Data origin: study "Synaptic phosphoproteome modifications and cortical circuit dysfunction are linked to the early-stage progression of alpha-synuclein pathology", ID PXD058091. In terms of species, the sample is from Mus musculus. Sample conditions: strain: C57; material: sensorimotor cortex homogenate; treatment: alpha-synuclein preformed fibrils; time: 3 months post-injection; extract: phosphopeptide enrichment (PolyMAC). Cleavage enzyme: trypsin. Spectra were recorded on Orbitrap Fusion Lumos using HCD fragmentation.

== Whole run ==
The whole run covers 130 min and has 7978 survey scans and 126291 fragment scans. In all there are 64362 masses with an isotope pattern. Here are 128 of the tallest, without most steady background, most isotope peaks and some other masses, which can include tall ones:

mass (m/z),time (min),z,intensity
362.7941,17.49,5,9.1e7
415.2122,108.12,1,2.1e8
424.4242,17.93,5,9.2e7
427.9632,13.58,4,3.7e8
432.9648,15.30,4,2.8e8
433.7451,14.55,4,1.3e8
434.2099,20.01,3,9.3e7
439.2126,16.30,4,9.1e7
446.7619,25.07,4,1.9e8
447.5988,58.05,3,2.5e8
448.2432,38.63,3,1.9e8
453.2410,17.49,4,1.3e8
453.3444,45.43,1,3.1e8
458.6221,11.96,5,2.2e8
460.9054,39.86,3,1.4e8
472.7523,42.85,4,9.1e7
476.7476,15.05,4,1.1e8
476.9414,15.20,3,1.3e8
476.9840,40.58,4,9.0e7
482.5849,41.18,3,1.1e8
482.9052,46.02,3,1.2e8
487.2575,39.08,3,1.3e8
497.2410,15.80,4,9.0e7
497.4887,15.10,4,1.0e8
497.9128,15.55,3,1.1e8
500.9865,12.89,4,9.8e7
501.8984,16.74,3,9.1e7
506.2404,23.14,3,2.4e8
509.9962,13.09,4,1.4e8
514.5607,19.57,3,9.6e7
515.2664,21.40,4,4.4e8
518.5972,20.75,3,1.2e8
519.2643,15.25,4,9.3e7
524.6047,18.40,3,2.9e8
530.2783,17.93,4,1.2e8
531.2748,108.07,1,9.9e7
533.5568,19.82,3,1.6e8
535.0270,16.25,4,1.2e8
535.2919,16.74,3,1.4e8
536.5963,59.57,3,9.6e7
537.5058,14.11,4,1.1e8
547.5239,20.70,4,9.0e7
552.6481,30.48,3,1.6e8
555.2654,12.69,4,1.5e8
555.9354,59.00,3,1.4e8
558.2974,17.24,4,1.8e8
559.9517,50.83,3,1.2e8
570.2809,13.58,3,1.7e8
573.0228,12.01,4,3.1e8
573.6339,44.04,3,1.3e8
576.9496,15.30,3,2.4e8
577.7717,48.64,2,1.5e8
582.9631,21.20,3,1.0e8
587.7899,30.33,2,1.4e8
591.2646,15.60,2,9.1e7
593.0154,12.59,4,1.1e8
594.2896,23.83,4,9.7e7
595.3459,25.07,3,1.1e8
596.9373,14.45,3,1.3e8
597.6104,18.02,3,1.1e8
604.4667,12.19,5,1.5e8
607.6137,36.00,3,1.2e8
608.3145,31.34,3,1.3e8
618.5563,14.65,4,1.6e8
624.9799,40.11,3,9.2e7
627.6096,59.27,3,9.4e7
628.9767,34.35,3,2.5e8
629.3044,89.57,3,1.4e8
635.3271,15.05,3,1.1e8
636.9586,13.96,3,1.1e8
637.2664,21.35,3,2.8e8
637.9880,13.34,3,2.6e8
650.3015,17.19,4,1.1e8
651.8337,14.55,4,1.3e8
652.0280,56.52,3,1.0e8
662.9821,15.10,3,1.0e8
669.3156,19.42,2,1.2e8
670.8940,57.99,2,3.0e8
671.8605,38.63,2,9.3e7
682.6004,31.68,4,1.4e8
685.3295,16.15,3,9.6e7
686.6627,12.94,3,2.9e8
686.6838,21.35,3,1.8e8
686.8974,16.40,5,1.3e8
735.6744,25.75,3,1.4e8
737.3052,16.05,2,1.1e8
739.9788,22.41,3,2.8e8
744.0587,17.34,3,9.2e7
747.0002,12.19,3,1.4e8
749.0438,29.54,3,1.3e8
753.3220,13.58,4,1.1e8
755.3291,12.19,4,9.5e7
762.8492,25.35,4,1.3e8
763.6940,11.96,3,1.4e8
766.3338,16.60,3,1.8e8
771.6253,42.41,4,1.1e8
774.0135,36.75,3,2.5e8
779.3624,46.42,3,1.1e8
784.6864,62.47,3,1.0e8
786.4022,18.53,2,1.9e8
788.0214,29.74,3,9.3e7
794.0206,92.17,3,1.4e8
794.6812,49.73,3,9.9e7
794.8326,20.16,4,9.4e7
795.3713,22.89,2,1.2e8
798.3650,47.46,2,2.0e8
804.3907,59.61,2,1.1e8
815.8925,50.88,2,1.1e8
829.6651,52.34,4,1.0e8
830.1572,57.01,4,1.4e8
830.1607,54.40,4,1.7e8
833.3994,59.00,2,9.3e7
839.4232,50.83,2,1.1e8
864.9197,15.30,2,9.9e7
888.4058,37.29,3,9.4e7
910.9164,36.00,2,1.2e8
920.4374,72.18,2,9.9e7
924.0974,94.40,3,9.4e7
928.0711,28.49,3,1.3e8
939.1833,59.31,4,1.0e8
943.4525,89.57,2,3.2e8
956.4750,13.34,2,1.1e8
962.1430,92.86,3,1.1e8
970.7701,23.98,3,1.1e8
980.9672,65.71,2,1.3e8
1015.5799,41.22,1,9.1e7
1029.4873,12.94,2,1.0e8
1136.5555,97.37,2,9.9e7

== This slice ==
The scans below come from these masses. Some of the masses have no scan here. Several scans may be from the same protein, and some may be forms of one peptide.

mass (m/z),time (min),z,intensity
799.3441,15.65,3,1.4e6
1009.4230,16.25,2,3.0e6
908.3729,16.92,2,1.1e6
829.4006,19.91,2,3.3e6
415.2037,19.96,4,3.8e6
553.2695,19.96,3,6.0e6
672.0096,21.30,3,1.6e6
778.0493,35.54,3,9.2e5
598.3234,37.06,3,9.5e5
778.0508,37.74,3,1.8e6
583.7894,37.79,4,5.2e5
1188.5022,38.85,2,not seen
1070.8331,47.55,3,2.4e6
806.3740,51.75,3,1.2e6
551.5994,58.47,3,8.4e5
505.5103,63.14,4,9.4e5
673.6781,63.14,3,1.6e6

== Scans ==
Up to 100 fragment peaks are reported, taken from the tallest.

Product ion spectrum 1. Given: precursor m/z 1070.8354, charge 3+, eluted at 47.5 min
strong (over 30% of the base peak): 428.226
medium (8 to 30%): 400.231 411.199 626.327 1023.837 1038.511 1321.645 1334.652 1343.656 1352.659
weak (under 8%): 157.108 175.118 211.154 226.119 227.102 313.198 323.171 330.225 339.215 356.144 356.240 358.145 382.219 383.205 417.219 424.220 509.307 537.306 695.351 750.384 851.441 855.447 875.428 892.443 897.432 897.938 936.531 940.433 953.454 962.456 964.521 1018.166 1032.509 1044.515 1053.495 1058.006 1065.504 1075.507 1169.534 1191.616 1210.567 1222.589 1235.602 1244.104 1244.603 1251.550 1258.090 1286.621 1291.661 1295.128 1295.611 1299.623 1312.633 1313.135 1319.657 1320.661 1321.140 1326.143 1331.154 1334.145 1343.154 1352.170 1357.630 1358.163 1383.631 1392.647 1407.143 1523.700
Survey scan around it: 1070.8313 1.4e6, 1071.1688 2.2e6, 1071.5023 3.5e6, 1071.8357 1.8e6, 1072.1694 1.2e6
Ion assignments:
m/z 175.118: y1
m/z 400.231: y3
m/z 626.327: y5
m/z 313.198: b3
m/z 428.226: b4
m/z 750.384: b7
m/z 851.441: b8
m/z 964.521: b9
m/z 1319.657: b12
m/z 157.108: y1-H2O
m/z 382.219: y3-H2O
m/z 383.205: y3-NH3
m/z 695.351: y6-H3PO4
m/z 897.432: y16-H3PO4++
m/z 1343.154: y24-H3PO4++
m/z 1383.631: y24-NH3++
m/z 411.199: b4-NH3
m/z 417.219: b8-H2O++
m/z 1244.104: b23-H3PO4++
m/z 936.531: a9
m/z 1291.661: a12
m/z 226.119: PQ internal
m/z 227.102: PE internal
m/z 323.171: PPQ internal
m/z 356.144: PEE internal
m/z 358.145: EPM internal
m/z 424.220: PPQT internal
m/z 537.306: PPQTL internal
m/z 897.938: y16-H3PO4++ M+1
m/z 1244.603: b23-H3PO4++ M+1
m/z 1320.661: b12 M+1
Best candidate: RVGDPPQTLPEEPMEVQGAERTS[Phospho]PEPQR
P(correct): 85%
Not ruled out: something else (15%)
Source protein: Large proline-rich protein BAG6 (Bag6, Q9Z1R2)

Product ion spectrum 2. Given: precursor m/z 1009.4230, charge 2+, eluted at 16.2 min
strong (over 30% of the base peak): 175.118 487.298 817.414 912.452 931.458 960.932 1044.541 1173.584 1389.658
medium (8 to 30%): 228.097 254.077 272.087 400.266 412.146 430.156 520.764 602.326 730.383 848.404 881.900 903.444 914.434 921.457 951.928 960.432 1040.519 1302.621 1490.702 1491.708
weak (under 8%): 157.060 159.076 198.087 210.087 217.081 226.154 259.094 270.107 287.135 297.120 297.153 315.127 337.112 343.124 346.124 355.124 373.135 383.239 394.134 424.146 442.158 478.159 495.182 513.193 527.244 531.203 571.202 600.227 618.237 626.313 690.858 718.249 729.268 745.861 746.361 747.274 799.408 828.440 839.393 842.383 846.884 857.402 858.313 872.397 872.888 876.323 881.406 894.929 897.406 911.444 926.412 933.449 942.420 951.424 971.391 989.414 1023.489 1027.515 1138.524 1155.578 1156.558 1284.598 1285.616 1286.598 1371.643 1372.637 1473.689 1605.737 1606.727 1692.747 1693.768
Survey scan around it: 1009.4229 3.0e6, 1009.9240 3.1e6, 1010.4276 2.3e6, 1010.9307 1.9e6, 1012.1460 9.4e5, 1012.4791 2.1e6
Ion assignments:
m/z 175.118: y1
m/z 400.266: y3
m/z 487.298: y4
m/z 602.326: y5
m/z 730.383: y6
m/z 817.414: y7
m/z 931.458: y8
m/z 1044.541: y9
m/z 1173.584: y10
m/z 1302.621: y11
m/z 1389.658: y12
m/z 1490.702: y13
m/z 745.861: y13++
m/z 1605.737: y14
m/z 846.884: y15++
m/z 159.076: b2
m/z 383.239: y3-NH3
m/z 799.408: y7-H2O
m/z 914.434: y8-NH3
m/z 1027.515: y9-NH3
m/z 1155.578: y10-H2O
m/z 1156.558: y10-NH3
m/z 1371.643: y12-H2O
m/z 1372.637: y12-NH3
m/z 1473.689: y13-NH3
m/z 228.097: b3-H3PO4
m/z 315.127: b4-H3PO4
m/z 430.156: b5-H3PO4
m/z 531.203: b6-H3PO4
m/z 618.237: b7-H3PO4
m/z 747.274: b8-H3PO4
m/z 876.323: b9-H3PO4
m/z 989.414: b10-H3PO4
m/z 960.432: precursor-H3PO4++
m/z 217.081: DT internal
m/z 226.154: PK internal
m/z 259.094: EE internal
m/z 346.124: SEE internal
m/z 746.361: y13++ M+1
m/z 960.932: precursor-H3PO4++ M+1
m/z 1491.708: y13 M+1
m/z 1606.727: y14 M+1
Best candidate: SAS[Phospho]SDTSEELNSQDSPKR
P(correct): 98%
Source protein: Na(+)/H(+) exchange regulatory cofactor NHE-RF1 (Nherf1, P70441)

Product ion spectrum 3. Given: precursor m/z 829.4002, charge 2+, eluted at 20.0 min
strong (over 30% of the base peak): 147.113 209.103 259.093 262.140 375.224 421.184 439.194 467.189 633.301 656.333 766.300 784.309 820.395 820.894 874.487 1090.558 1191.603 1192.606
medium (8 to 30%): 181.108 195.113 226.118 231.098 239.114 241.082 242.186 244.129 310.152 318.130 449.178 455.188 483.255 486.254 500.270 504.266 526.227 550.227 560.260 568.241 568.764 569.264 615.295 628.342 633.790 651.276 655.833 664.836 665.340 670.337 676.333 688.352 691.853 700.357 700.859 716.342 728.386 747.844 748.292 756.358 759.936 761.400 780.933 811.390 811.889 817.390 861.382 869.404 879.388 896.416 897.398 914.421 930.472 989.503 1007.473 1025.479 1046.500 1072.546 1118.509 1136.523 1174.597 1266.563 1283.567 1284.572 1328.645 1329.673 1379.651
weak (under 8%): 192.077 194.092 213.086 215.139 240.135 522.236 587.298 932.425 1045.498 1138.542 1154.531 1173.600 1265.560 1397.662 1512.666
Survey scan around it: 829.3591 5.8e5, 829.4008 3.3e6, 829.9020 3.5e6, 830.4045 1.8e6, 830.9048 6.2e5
Ion assignments:
m/z 147.113: y1
m/z 262.140: y2
m/z 375.224: y3
m/z 504.266: y4
m/z 633.301: y5
m/z 761.400: y6
m/z 874.487: y7
m/z 989.503: y8
m/z 1090.558: y9
m/z 1191.603: y10
m/z 1328.645: y11
m/z 664.836: y11++
m/z 700.357: y12++
m/z 259.093: b2
m/z 467.189: b4
m/z 568.241: b5
m/z 784.309: b7
m/z 897.398: b8
m/z 1025.479: b9
m/z 1154.531: b10
m/z 1283.567: b11
m/z 756.358: b13++
m/z 244.129: y2-H2O
m/z 486.254: y4-H2O
m/z 615.295: y5-H2O
m/z 1072.546: y9-H2O
m/z 1173.600: y10-H2O
m/z 1174.597: y10-NH3
m/z 587.298: y10-H2O++
m/z 655.833: y11-H2O++
m/z 656.333: y11-NH3++
m/z 691.853: y12-NH3++
m/z 241.082: b2-H2O
m/z 449.178: b4-H2O
m/z 550.227: b5-H2O
m/z 651.276: b6-H2O
m/z 766.300: b7-H2O
m/z 879.388: b8-H2O
m/z 1007.473: b9-H2O
m/z 1136.523: b10-H2O
m/z 568.764: b10-H2O++
m/z 569.264: b10-NH3++
m/z 1265.560: b11-H2O
m/z 1266.563: b11-NH3
m/z 1379.651: b12-NH3
m/z 747.844: b13-NH3++
m/z 231.098: a2
m/z 439.194: a4
m/z 869.404: a8
m/z 820.395: precursor-H2O++
m/z 820.894: precursor-NH3++
m/z 181.108: AH-CO internal
m/z 209.103: AH internal
m/z 239.114: HT internal
m/z 242.186: LK internal
m/z 310.152: AHT internal
m/z 318.130: TTD internal
m/z 455.188: HTTD internal
m/z 500.270: LKEE internal
m/z 665.340: y11++ M+1
m/z 700.859: y12++ M+1
m/z 1192.606: y10 M+1
m/z 1284.572: b11 M+1
Best candidate: EEAHTTDLKEEIDK
P(correct): 99%
Source protein: Cortactin-binding protein 2 (Cttnbp2, B9EJA2)

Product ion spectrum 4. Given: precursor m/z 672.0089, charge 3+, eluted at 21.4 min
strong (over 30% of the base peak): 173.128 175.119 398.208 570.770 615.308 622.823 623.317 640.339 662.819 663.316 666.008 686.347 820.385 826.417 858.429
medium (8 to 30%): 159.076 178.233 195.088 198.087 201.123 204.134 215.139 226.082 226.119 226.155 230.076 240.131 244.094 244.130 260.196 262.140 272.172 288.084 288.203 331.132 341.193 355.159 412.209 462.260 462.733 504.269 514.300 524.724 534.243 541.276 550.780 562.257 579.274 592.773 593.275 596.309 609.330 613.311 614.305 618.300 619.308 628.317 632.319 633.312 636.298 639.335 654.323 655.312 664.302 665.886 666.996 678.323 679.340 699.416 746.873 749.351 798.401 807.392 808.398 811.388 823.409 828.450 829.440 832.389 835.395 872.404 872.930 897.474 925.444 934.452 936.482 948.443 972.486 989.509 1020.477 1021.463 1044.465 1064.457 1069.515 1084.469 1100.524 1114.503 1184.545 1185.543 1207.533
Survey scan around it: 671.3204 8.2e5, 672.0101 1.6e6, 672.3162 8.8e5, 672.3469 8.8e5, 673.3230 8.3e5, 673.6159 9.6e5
Compared with scan 3, this peptide measures about 356.22 Da heavier. The peaks in common include that scan's y2, y4, y5 and y8. Moved by the same mass, divided by the ion's charge: scan 3's b2 to 615.308 (b5 here), b4 to 823.409 (b7 here), b13++ to 934.452 (b16++ here).
Ion assignments:
m/z 262.140: y2
m/z 504.269: y4
m/z 633.312: y5
m/z 989.509: y8
m/z 596.309: y10++
m/z 201.123: b2
m/z 615.308: b5
m/z 686.347: b6
m/z 823.409: b7
m/z 412.209: b7++
m/z 462.733: b8++
m/z 570.770: b10++
m/z 820.385: b14++
m/z 934.452: b16++
m/z 244.130: y2-H2O
m/z 972.486: y8-NH3
m/z 562.257: b10-NH3++
m/z 618.300: b11-H2O++
m/z 746.873: b13-H2O++
m/z 811.388: b14-H2O++
m/z 925.444: b16-H2O++
m/z 173.128: a2
m/z 666.008: precursor-H2O+++
Best candidate: LSREEAHTTDLKEEIDK
P(correct): 99%
Source protein: Cortactin-binding protein 2 (Cttnbp2, B9EJA2)

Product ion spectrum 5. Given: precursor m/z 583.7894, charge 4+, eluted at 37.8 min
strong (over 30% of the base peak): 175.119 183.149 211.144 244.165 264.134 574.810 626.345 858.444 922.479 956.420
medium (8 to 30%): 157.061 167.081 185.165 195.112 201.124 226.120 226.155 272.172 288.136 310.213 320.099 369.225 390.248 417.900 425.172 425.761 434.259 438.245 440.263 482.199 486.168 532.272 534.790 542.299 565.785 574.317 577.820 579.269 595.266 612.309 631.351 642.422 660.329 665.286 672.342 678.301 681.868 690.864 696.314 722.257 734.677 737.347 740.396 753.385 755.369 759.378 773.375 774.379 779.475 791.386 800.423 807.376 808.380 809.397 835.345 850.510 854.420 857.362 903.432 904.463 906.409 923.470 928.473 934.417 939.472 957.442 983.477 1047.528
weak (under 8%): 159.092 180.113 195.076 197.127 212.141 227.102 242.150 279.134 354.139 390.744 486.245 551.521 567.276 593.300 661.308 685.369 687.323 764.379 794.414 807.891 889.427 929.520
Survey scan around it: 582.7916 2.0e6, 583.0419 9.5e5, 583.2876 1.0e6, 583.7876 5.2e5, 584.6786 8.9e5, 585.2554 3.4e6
Ion assignments:
m/z 175.119: y1
m/z 390.744: y7++
m/z 434.259: y8++
m/z 542.299: y10++
m/z 577.820: y11++
m/z 626.345: y12++
m/z 417.900: y12+++
m/z 690.864: y13++
m/z 740.396: y14++
m/z 681.868: y13-H2O++
m/z 722.257: b6-H2O
m/z 755.369: b7-H3PO4
m/z 835.345: b7-H2O
m/z 854.420: b8-H3PO4
m/z 934.417: b8-H2O
m/z 983.477: b9-H3PO4
Best candidate: ESS[Phospho]REALVEPASESPRPALAR
P(correct): 45%
Not ruled out: ES[Phospho]SREALVEPASESPRPALAR (45%)
Positional isomers that this scan does not fully resolve.
Source protein: Na(+)/H(+) exchange regulatory cofactor NHE-RF1 (Nherf1, P70441)

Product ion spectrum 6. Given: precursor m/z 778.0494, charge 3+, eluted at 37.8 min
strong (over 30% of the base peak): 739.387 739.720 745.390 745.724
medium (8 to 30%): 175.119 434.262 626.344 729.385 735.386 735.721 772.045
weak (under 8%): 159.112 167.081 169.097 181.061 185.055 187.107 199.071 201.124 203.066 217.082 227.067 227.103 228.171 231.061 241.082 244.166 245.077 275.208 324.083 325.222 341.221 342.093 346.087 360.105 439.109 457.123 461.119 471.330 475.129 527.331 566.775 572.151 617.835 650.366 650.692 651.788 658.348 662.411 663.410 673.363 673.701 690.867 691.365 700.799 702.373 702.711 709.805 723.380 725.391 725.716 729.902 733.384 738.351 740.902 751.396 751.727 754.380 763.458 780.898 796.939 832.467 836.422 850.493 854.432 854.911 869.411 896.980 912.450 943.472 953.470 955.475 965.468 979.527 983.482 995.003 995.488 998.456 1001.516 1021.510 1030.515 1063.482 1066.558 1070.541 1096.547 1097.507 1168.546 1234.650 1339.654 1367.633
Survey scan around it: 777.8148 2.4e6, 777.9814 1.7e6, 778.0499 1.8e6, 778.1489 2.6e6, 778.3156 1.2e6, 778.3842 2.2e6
Ion assignments:
m/z 175.119: y1
m/z 527.331: y5
m/z 434.262: y8++
m/z 626.344: y12++
m/z 690.867: y13++
m/z 796.939: y15++
m/z 832.467: y16++
m/z 896.980: y17++
m/z 217.082: b2
m/z 763.458: y7-NH3
m/z 850.493: y8-NH3
m/z 979.527: y9-NH3
m/z 1066.558: y10-NH3
m/z 1234.650: y12-NH3
m/z 617.835: y12-NH3++
m/z 199.071: b2-H2O
m/z 854.432: b8-H3PO4
m/z 983.482: b9-H3PO4
m/z 1367.633: b13-H3PO4
m/z 995.003: b19-H3PO4++
m/z 1030.515: b20-H3PO4++
m/z 745.390: precursor-H3PO4+++
m/z 772.045: precursor-H2O+++
m/z 691.365: y13++ M+1
m/z 745.724: precursor-H3PO4+++ M+1
Best candidate: ESS[Phospho]REALVEPASESPRPALAR
P(correct): 80%
Not ruled out: ES[Phospho]SREALVEPASESPRPALAR (20%)
Positional isomers that this scan does not fully resolve.
Source protein: Na(+)/H(+) exchange regulatory cofactor NHE-RF1 (Nherf1, P70441)

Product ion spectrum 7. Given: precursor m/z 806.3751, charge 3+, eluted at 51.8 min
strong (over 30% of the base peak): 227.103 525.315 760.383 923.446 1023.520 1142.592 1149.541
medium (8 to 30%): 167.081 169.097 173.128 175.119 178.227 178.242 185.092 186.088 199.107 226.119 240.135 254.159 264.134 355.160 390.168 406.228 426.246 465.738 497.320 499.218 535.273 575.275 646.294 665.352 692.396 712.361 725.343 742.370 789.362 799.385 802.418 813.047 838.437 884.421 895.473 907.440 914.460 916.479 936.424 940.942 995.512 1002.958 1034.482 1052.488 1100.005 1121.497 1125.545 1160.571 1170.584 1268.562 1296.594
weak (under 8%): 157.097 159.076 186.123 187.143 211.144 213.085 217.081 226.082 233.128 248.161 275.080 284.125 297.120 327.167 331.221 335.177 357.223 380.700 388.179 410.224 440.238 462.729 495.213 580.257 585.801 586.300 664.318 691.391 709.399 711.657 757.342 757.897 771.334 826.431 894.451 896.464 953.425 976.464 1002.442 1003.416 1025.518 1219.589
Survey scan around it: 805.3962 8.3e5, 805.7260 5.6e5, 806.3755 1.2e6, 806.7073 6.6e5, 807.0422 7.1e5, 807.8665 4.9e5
Ion assignments:
m/z 248.161: y2
m/z 406.228: y4
m/z 535.273: y5
m/z 760.383: y7
m/z 380.700: y7++
m/z 923.446: y8
m/z 1052.488: y9
m/z 1149.541: y10
m/z 575.275: y10++
m/z 1296.594: y11
m/z 357.223: b3
m/z 936.424: b8
m/z 1121.497: b10
m/z 1268.562: b11
m/z 646.294: y6-NH3
m/z 742.370: y7-H2O
m/z 1034.482: y9-H2O
m/z 426.246: b4-H3PO4
m/z 525.315: b5-H3PO4
m/z 709.399: b7-H3PO4
m/z 789.362: b7-H2O
m/z 838.437: b8-H3PO4
m/z 895.473: b9-H3PO4
m/z 1023.520: b10-H3PO4
m/z 1170.584: b11-H3PO4
m/z 585.801: b11-H3PO4++
m/z 157.097: PS-CO internal
m/z 159.076: GT internal
m/z 167.081: PS-H2O internal
m/z 185.092: PS internal
m/z 186.088: GQ internal
m/z 199.107: PE-CO internal
m/z 217.081: SE internal
m/z 226.119: PQ internal
m/z 227.103: PE internal
m/z 355.160: PQE internal
m/z 390.168: PEY internal
m/z 586.300: b11-H3PO4++ M+1
Best candidate: RTVS[Phospho]VPSEGQFPEYPQEGTTK
P(correct): 95%
Source protein: RAS protein activator like 2 (Rasal2, E9PW37)

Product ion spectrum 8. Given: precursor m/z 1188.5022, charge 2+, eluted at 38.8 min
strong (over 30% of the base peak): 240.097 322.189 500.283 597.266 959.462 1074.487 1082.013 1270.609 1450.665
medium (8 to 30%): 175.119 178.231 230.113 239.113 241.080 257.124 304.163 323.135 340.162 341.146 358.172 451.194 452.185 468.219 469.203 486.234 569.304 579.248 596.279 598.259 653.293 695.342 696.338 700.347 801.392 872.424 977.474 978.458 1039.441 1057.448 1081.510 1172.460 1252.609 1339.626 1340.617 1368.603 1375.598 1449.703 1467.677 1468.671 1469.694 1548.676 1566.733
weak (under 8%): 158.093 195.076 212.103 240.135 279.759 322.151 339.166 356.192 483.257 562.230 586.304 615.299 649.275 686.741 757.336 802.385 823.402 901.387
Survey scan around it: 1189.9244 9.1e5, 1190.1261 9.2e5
Ion assignments:
m/z 175.119: y1
m/z 304.163: y2
m/z 500.283: y4
m/z 1057.448: y9
m/z 1172.460: y10
m/z 1368.603: y12
m/z 257.124: b2
m/z 358.172: b3
m/z 486.234: b4
m/z 158.093: y1-NH3
m/z 483.257: y4-NH3
m/z 569.304: y5-H3PO4
m/z 649.275: y5-H2O
m/z 700.347: y6-H3PO4
m/z 801.392: y7-H3PO4
m/z 872.424: y8-H3PO4
m/z 959.462: y9-H3PO4
m/z 1039.441: y9-H2O
m/z 1074.487: y10-H3PO4
m/z 1270.609: y12-H3PO4
m/z 239.113: b2-H2O
m/z 240.097: b2-NH3
m/z 340.162: b3-H2O
m/z 341.146: b3-NH3
m/z 468.219: b4-H2O
m/z 469.203: b4-NH3
m/z 596.279: b5-H2O
m/z 597.266: b5-NH3
m/z 695.342: b6-H2O
m/z 696.338: b6-NH3
m/z 823.402: b7-H2O
m/z 212.103: QT-H2O internal
m/z 230.113: QT internal
m/z 356.192: QQV internal
Best candidate: QQTQQVQS[Phospho]PVDSATMS[Phospho]PVER
P(correct): 99%
Source protein: RAS protein activator like 2 (Rasal2, E9PW37)

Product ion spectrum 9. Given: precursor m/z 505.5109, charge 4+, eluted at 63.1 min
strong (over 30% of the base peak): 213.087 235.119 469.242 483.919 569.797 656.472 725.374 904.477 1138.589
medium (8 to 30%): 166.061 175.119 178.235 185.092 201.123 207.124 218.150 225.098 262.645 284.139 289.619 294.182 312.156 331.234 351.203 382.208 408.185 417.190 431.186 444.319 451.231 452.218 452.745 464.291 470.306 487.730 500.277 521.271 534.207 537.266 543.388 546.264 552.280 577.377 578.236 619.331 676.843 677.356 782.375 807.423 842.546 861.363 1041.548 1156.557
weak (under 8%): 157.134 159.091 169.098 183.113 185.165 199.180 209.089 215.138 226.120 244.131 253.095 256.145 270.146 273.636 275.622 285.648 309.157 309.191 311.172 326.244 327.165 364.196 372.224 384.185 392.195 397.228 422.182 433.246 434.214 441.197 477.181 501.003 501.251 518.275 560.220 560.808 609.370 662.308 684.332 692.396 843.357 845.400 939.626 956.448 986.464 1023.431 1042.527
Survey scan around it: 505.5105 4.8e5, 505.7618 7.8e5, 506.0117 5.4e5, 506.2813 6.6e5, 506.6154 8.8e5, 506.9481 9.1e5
Ion assignments:
m/z 294.182: y2
m/z 351.203: y3
m/z 464.291: y4
m/z 577.377: y5
m/z 692.396: y6
m/z 807.423: y7
m/z 904.477: y8
m/z 452.745: y8++
m/z 1041.548: y9
m/z 521.271: y9++
m/z 1138.589: y10
m/z 569.797: y10++
m/z 619.331: y11++
m/z 676.843: y12++
m/z 725.374: y13++
m/z 483.919: y13+++
m/z 244.131: b2
m/z 469.242: b5
m/z 285.648: b6++
m/z 782.375: b8
m/z 226.120: b2-H2O
m/z 451.231: b5-H2O
m/z 452.218: b5-NH3
m/z 552.280: b6-H2O
m/z 501.003: precursor-H2O++++
m/z 501.251: precursor-NH3++++
m/z 169.098: PA internal
m/z 185.092: PD-CO internal
m/z 207.124: PH-CO internal
m/z 213.087: PD internal
m/z 235.119: PH internal
m/z 270.146: PAT internal
m/z 312.156: PDV internal
m/z 327.165: GPAT internal
m/z 441.197: PDDL internal
m/z 546.264: PDVPH internal
Best candidate: DKGPATPDVPHPDDLIGFK
P(correct): 99%
Source protein: Superkiller complex protein 2 (Skic2, Q6NZR5)
Probably mixed in: DHSHTPWIVIIAK (3+, m/z 506.28): y2 218.150, b2 253.095, y3 331.234, y4 444.319, b4 477.181, y5 543.388, b5 578.236, y6 656.472, y7 842.546, b7 861.363

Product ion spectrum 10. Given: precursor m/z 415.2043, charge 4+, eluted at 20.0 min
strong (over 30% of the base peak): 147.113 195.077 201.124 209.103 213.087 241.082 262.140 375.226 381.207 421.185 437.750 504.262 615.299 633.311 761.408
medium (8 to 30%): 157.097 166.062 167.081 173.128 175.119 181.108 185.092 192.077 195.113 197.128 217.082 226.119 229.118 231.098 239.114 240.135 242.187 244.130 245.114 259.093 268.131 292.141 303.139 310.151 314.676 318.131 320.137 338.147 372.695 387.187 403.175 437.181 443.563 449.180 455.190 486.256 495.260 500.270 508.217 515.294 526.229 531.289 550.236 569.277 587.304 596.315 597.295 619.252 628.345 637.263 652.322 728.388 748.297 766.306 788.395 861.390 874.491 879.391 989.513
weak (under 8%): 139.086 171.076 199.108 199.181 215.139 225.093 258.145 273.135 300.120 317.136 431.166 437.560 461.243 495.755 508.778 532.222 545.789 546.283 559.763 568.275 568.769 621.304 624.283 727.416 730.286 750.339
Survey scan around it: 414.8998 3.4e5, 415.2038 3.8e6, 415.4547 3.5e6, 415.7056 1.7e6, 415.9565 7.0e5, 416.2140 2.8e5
The same neutral mass as scan 3, at another charge and at about the same time. The peaks in common include scan 3's y1, y2, y3, y4, y5, y6, y7 and y8.
Ion assignments:
m/z 147.113: y1
m/z 262.140: y2
m/z 375.226: y3
m/z 504.262: y4
m/z 633.311: y5
m/z 761.408: y6
m/z 381.207: y6++
m/z 874.491: y7
m/z 437.750: y7++
m/z 989.513: y8
m/z 495.260: y8++
m/z 545.789: y9++
m/z 596.315: y10++
m/z 443.563: y11+++
m/z 259.093: b2
m/z 244.130: y2-H2O
m/z 245.114: y2-NH3
m/z 486.256: y4-H2O
m/z 615.299: y5-H2O
m/z 372.695: y6-NH3++
m/z 587.304: y10-H2O++
m/z 241.082: b2-H2O
m/z 449.180: b4-H2O
m/z 225.093: b4-H2O++
m/z 766.306: b7-H2O
m/z 879.391: b8-H2O
m/z 568.769: b10-H2O++
m/z 231.098: a2
m/z 181.108: AH-CO internal
m/z 201.124: DL-CO internal
m/z 209.103: AH internal
m/z 217.082: TD internal
m/z 229.118: DL internal
m/z 239.114: HT internal
m/z 240.135: KE-H2O internal
m/z 242.187: LK internal
m/z 258.145: KE internal
m/z 292.141: AHT-H2O internal
m/z 300.120: TTD-H2O internal
m/z 310.151: AHT internal
m/z 318.131: TTD internal
m/z 320.137: EAH-H2O internal
m/z 338.147: EAH internal
m/z 387.187: KEE internal
m/z 455.190: HTTD internal
m/z 500.270: LKEE internal
Best candidate: EEAHTTDLKEEIDK
P(correct): 99%
Source protein: Cortactin-binding protein 2 (Cttnbp2, B9EJA2)

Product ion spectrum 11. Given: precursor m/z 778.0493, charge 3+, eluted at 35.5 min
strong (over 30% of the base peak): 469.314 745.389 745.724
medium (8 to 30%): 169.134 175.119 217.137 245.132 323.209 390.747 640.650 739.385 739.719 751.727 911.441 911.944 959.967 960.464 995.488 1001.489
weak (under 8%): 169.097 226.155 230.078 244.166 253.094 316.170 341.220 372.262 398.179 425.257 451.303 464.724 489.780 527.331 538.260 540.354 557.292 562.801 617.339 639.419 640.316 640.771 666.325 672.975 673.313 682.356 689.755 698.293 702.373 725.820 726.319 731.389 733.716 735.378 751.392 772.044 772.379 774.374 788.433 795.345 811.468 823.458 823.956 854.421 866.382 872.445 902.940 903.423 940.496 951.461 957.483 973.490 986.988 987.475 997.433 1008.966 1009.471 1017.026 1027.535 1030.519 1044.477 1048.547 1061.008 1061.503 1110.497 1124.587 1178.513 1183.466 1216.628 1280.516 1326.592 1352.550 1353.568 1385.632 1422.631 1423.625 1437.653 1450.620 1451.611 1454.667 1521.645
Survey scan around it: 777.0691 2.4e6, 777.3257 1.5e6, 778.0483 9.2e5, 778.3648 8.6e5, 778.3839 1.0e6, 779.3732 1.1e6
Ion assignments:
m/z 175.119: y1
m/z 527.331: y5
m/z 390.747: y7++
m/z 666.325: y12++
m/z 872.445: b8
m/z 1001.489: b9
m/z 903.423: b16++
m/z 425.257: y8-H3PO4++
m/z 489.780: y9-H3PO4++
m/z 617.339: y12-H3PO4++
m/z 731.389: y14-H3PO4++
m/z 823.458: y16-H3PO4++
m/z 1454.667: b14-H3PO4
m/z 902.940: b17-H3PO4++
m/z 1030.519: b20-H3PO4++
m/z 973.490: a9
m/z 745.389: precursor-H3PO4+++
m/z 772.044: precursor-H2O+++
m/z 772.379: precursor-NH3+++
m/z 745.724: precursor-H3PO4+++ M+1
m/z 823.956: y16-H3PO4++ M+1
Best candidate: ESSREALVEPASES[Phospho]PRPALAR
P(correct): 99%
Source protein: Na(+)/H(+) exchange regulatory cofactor NHE-RF1 (Nherf1, P70441)

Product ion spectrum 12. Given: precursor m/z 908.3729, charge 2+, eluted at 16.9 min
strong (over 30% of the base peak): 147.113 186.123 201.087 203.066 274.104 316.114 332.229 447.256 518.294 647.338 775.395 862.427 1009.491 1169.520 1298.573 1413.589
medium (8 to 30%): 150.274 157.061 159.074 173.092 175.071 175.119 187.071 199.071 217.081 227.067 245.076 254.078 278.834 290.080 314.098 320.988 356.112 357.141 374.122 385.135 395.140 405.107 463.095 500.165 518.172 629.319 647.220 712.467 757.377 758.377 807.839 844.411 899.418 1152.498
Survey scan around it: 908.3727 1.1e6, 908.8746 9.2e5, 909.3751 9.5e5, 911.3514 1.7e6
Ion assignments:
m/z 147.113: y1
m/z 332.229: y3
m/z 447.256: y4
m/z 518.294: y5
m/z 647.338: y6
m/z 775.395: y7
m/z 862.427: y8
m/z 1009.491: y9
m/z 1169.520: y10
m/z 1298.573: y11
m/z 1413.589: y12
m/z 203.066: b2
m/z 274.104: b3
m/z 518.172: b5
m/z 647.220: b6
m/z 629.319: y6-H2O
m/z 757.377: y7-H2O
m/z 758.377: y7-NH3
m/z 844.411: y8-H2O
m/z 1152.498: y10-NH3
m/z 385.135: b4-H2O
m/z 500.165: b5-H2O
m/z 175.071: a2
m/z 173.092: AE-CO internal
m/z 186.123: GK internal
m/z 187.071: DA internal
m/z 201.087: AE internal
m/z 217.081: ED-CO internal
m/z 227.067: ED-H2O internal
m/z 245.076: ED internal
m/z 290.080: EC[Carbamidomethyl] internal
m/z 316.114: DAE internal
m/z 374.122: EDE internal
m/z 395.140: C[Carbamidomethyl]FS internal
m/z 405.107: DEC[Carbamidomethyl] internal
Best candidate: SDAEDEC[Carbamidomethyl]FSQEADGKK
P(correct): 99%
Source protein: Phosphatidylinositol 4-kinase alpha (Pi4ka, E9Q3L2)

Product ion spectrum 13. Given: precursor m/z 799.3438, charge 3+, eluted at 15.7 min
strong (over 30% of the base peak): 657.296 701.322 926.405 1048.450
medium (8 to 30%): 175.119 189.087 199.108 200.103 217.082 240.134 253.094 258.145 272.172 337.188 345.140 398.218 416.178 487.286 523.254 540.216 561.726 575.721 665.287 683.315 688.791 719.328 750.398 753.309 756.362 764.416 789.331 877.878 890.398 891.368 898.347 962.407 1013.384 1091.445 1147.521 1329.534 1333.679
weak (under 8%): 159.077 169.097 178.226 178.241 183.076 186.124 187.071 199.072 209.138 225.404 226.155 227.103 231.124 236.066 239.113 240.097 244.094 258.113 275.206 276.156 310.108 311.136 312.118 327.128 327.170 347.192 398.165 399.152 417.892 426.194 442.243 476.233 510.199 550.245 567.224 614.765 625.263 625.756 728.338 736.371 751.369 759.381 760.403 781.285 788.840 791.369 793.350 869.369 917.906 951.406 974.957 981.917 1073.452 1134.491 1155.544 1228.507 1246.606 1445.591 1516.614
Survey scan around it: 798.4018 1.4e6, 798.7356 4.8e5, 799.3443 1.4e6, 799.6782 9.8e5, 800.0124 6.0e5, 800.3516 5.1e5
Ion assignments:
m/z 276.156: y2
m/z 347.192: y3
m/z 476.233: y4
m/z 719.328: y6
m/z 891.368: y8
m/z 962.407: y9
m/z 1091.445: y10
m/z 1228.507: y11
m/z 665.287: y12++
m/z 877.878: y17++
m/z 926.405: y18++
m/z 217.082: b2
m/z 345.140: b3
m/z 416.178: b4
m/z 258.145: y2-H2O
m/z 869.369: y17-NH3++
m/z 981.917: y19-H2O++
m/z 199.072: b2-H2O
m/z 327.128: b3-H2O
m/z 398.165: b4-H2O
m/z 399.152: b4-NH3
m/z 189.087: a2
m/z 159.077: AD-CO internal
m/z 169.097: PA internal
m/z 187.071: AD internal
m/z 199.108: EP-CO internal
m/z 200.103: QA internal
m/z 227.103: EP internal
m/z 239.113: TH internal
m/z 240.134: PAA internal
m/z 244.094: DQ internal
m/z 337.188: PPAA internal
m/z 523.254: PPAAAD internal
Best candidate: SEQAEPPAAADTHEAGDQN[Deamidated]EAEK
P(correct): 85%
Not ruled out: SEQAEPPAAADTHEAGDQ[Deamidated]NEAEK (15%)
Positional isomers that this scan does not fully resolve.
Source protein: Na(+)/H(+) exchange regulatory cofactor NHE-RF1 (Nherf1, P70441)

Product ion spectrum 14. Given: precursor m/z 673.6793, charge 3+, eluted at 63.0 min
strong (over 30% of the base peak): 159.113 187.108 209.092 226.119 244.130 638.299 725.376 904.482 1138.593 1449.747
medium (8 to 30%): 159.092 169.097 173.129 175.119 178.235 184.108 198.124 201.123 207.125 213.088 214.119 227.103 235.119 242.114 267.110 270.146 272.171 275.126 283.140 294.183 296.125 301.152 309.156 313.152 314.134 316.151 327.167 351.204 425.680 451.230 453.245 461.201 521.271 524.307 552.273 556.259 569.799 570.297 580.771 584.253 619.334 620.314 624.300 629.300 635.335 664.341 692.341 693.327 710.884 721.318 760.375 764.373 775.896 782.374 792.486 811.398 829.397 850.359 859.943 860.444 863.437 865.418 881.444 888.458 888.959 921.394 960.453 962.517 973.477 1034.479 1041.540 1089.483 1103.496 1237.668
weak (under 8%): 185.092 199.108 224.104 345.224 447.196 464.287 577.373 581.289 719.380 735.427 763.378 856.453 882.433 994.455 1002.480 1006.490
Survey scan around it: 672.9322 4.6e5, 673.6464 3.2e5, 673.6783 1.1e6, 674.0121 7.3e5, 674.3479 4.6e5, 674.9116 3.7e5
Same neutral mass as scan 9, in a different charge state and at about the same time. Recurring here: that scan's y5, y8, y9, y9++, y10, y10++, y11++ and y13++.
Ion assignments:
m/z 294.183: y2
m/z 351.204: y3
m/z 464.287: y4
m/z 577.373: y5
m/z 904.482: y8
m/z 1041.540: y9
m/z 521.271: y9++
m/z 1138.593: y10
m/z 569.799: y10++
m/z 1237.668: y11
m/z 619.334: y11++
m/z 1449.747: y13
m/z 725.376: y13++
m/z 775.896: y14++
m/z 859.943: y16++
m/z 888.458: y17++
m/z 635.335: y18+++
m/z 244.130: b2
m/z 301.152: b3
m/z 570.297: b6
m/z 782.374: b8
m/z 881.444: b9
m/z 863.437: b17++
m/z 226.119: b2-H2O
m/z 227.103: b2-NH3
m/z 283.140: b3-H2O
m/z 451.230: b5-H2O
m/z 552.273: b6-H2O
m/z 270.146: PAT internal
m/z 296.125: TPD-H2O internal
m/z 314.134: TPD internal
m/z 327.167: GPAT internal
m/z 860.444: y16++ M+1
m/z 888.959: y17++ M+1
Best candidate: DKGPATPDVPHPDDLIGFK
P(correct): 99%
Source protein: Superkiller complex protein 2 (Skic2, Q6NZR5)

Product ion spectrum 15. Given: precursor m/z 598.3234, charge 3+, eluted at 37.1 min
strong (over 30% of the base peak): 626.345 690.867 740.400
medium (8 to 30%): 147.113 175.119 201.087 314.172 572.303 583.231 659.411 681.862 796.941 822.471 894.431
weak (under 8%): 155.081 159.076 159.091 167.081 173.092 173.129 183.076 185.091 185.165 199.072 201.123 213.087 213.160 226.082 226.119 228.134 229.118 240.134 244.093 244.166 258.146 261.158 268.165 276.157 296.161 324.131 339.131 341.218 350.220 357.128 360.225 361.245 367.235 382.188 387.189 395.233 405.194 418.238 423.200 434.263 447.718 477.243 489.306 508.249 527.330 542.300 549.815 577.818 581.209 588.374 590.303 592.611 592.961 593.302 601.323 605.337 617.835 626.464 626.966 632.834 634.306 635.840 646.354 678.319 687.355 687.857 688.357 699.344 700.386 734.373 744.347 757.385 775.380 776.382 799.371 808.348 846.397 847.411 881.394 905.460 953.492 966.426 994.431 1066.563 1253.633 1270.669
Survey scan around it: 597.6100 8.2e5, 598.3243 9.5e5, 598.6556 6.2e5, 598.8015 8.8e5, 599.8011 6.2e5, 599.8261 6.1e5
Ion assignments:
m/z 175.119: y1
m/z 527.330: y5
m/z 434.263: y8++
m/z 542.300: y10++
m/z 577.818: y11++
m/z 626.345: y12++
m/z 690.867: y13++
m/z 740.400: y14++
m/z 796.941: y15++
m/z 201.087: b2
m/z 314.172: b3
m/z 1066.563: y10-NH3
m/z 617.835: y12-NH3++
m/z 681.862: y13-H2O++
m/z 183.076: b2-H2O
m/z 296.161: b3-H2O
m/z 395.233: b4-H2O
m/z 173.092: a2
m/z 159.076: AS internal
m/z 167.081: SP-H2O internal
m/z 185.091: SP internal
m/z 185.165: LV-CO internal
m/z 201.123: VE-CO internal
m/z 213.160: LV internal
m/z 229.118: VE internal
Best candidate: EALVEPASESPRPALAR
P(correct): 99%
Source protein: Na(+)/H(+) exchange regulatory cofactor NHE-RF1 (Nherf1, P70441)

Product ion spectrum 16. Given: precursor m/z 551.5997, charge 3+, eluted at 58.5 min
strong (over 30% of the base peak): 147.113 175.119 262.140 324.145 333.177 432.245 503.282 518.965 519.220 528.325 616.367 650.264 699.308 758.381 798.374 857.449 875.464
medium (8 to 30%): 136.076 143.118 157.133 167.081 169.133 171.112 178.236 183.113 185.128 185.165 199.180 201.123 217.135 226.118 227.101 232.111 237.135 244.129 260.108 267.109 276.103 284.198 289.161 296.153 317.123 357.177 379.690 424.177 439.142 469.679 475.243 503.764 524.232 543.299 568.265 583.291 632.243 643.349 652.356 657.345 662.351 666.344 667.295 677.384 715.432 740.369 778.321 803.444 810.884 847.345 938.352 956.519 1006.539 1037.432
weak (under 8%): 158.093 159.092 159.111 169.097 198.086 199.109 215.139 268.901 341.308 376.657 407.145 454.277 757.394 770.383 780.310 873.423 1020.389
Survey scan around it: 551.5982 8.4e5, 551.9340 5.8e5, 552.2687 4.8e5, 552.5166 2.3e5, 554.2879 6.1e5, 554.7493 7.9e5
Ion assignments:
m/z 147.113: y1
m/z 262.140: y2
m/z 333.177: y3
m/z 432.245: y4
m/z 503.282: y5
m/z 616.367: y6
m/z 715.432: y7
m/z 875.464: y8
m/z 244.129: b2
m/z 519.220: b5
m/z 650.264: b6
m/z 778.321: b7
m/z 938.352: b8
m/z 469.679: b8++
m/z 857.449: y8-H2O
m/z 226.118: b2-H2O
m/z 227.101: b2-NH3
m/z 317.123: b6-NH3++
m/z 1020.389: b9-NH3
m/z 143.118: AV-CO internal
m/z 157.133: IA-CO internal
m/z 171.112: AV internal
m/z 185.128: IA internal
m/z 232.111: MQ-CO internal
m/z 260.108: MQ internal
m/z 276.103: SGM internal
m/z 284.198: VIA internal
m/z 357.177: AVAD internal
Best candidate: DKSGMMQC[Carbamidomethyl]VIAVADK
P(correct): 99%
Source protein: Phosphatidylinositol 4-kinase alpha (Pi4ka, E9Q3L2)

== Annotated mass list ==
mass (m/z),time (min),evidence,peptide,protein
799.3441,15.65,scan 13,SEQAEPPAAADTHEAGDQN[Deamidated]EAEK (site uncertain),Nherf1
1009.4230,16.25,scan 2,SAS[Phospho]SDTSEELNSQDSPKR,Nherf1
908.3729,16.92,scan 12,SDAEDEC[Carbamidomethyl]FSQEADGKK,Pi4ka
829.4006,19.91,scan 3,EEAHTTDLKEEIDK,Cttnbp2
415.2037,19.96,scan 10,EEAHTTDLKEEIDK,Cttnbp2
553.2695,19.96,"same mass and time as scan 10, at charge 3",EEAHTTDLKEEIDK,Cttnbp2
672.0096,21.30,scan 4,LSREEAHTTDLKEEIDK,Cttnbp2
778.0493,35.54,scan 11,ESSREALVEPASES[Phospho]PRPALAR,Nherf1
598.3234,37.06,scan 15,EALVEPASESPRPALAR,Nherf1
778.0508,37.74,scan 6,ESS[Phospho]REALVEPASESPRPALAR (site uncertain),Nherf1
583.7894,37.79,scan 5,ESS[Phospho]REALVEPASESPRPALAR (site uncertain),Nherf1
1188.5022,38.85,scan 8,QQTQQVQS[Phospho]PVDSATMS[Phospho]PVER,Rasal2
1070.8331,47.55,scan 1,RVGDPPQTLPEEPMEVQGAERTS[Phospho]PEPQR,Bag6
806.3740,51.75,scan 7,RTVS[Phospho]VPSEGQFPEYPQEGTTK,Rasal2
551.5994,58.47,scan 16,DKSGMMQC[Carbamidomethyl]VIAVADK,Pi4ka
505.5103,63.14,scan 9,DKGPATPDVPHPDDLIGFK,Skic2
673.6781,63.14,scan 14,DKGPATPDVPHPDDLIGFK,Skic2

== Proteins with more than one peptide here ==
- Scans 2, 5, 6, 11, 13 and 15: 4 peptides of Na(+)/H(+) exchange regulatory cofactor NHE-RF1 (Nherf1, P70441). These scans cover residues 117-139 and 262-300 of its 355 residues.
- Scans 3, 4 and 10: 2 peptides of Cortactin-binding protein 2 (Cttnbp2, B9EJA2). These scans cover residues 244-260 of its 1648 residues.
- Scans 7 and 8: 2 peptides of RAS protein activator like 2 (Rasal2, E9PW37). These scans cover residues 130-150 and 1086-1105 of its 1286 residues.
- Scans 12 and 16: 2 peptides of Phosphatidylinositol 4-kinase alpha (Pi4ka, E9Q3L2). These scans cover residues 931-945 and 1829-1844 of its 2105 residues.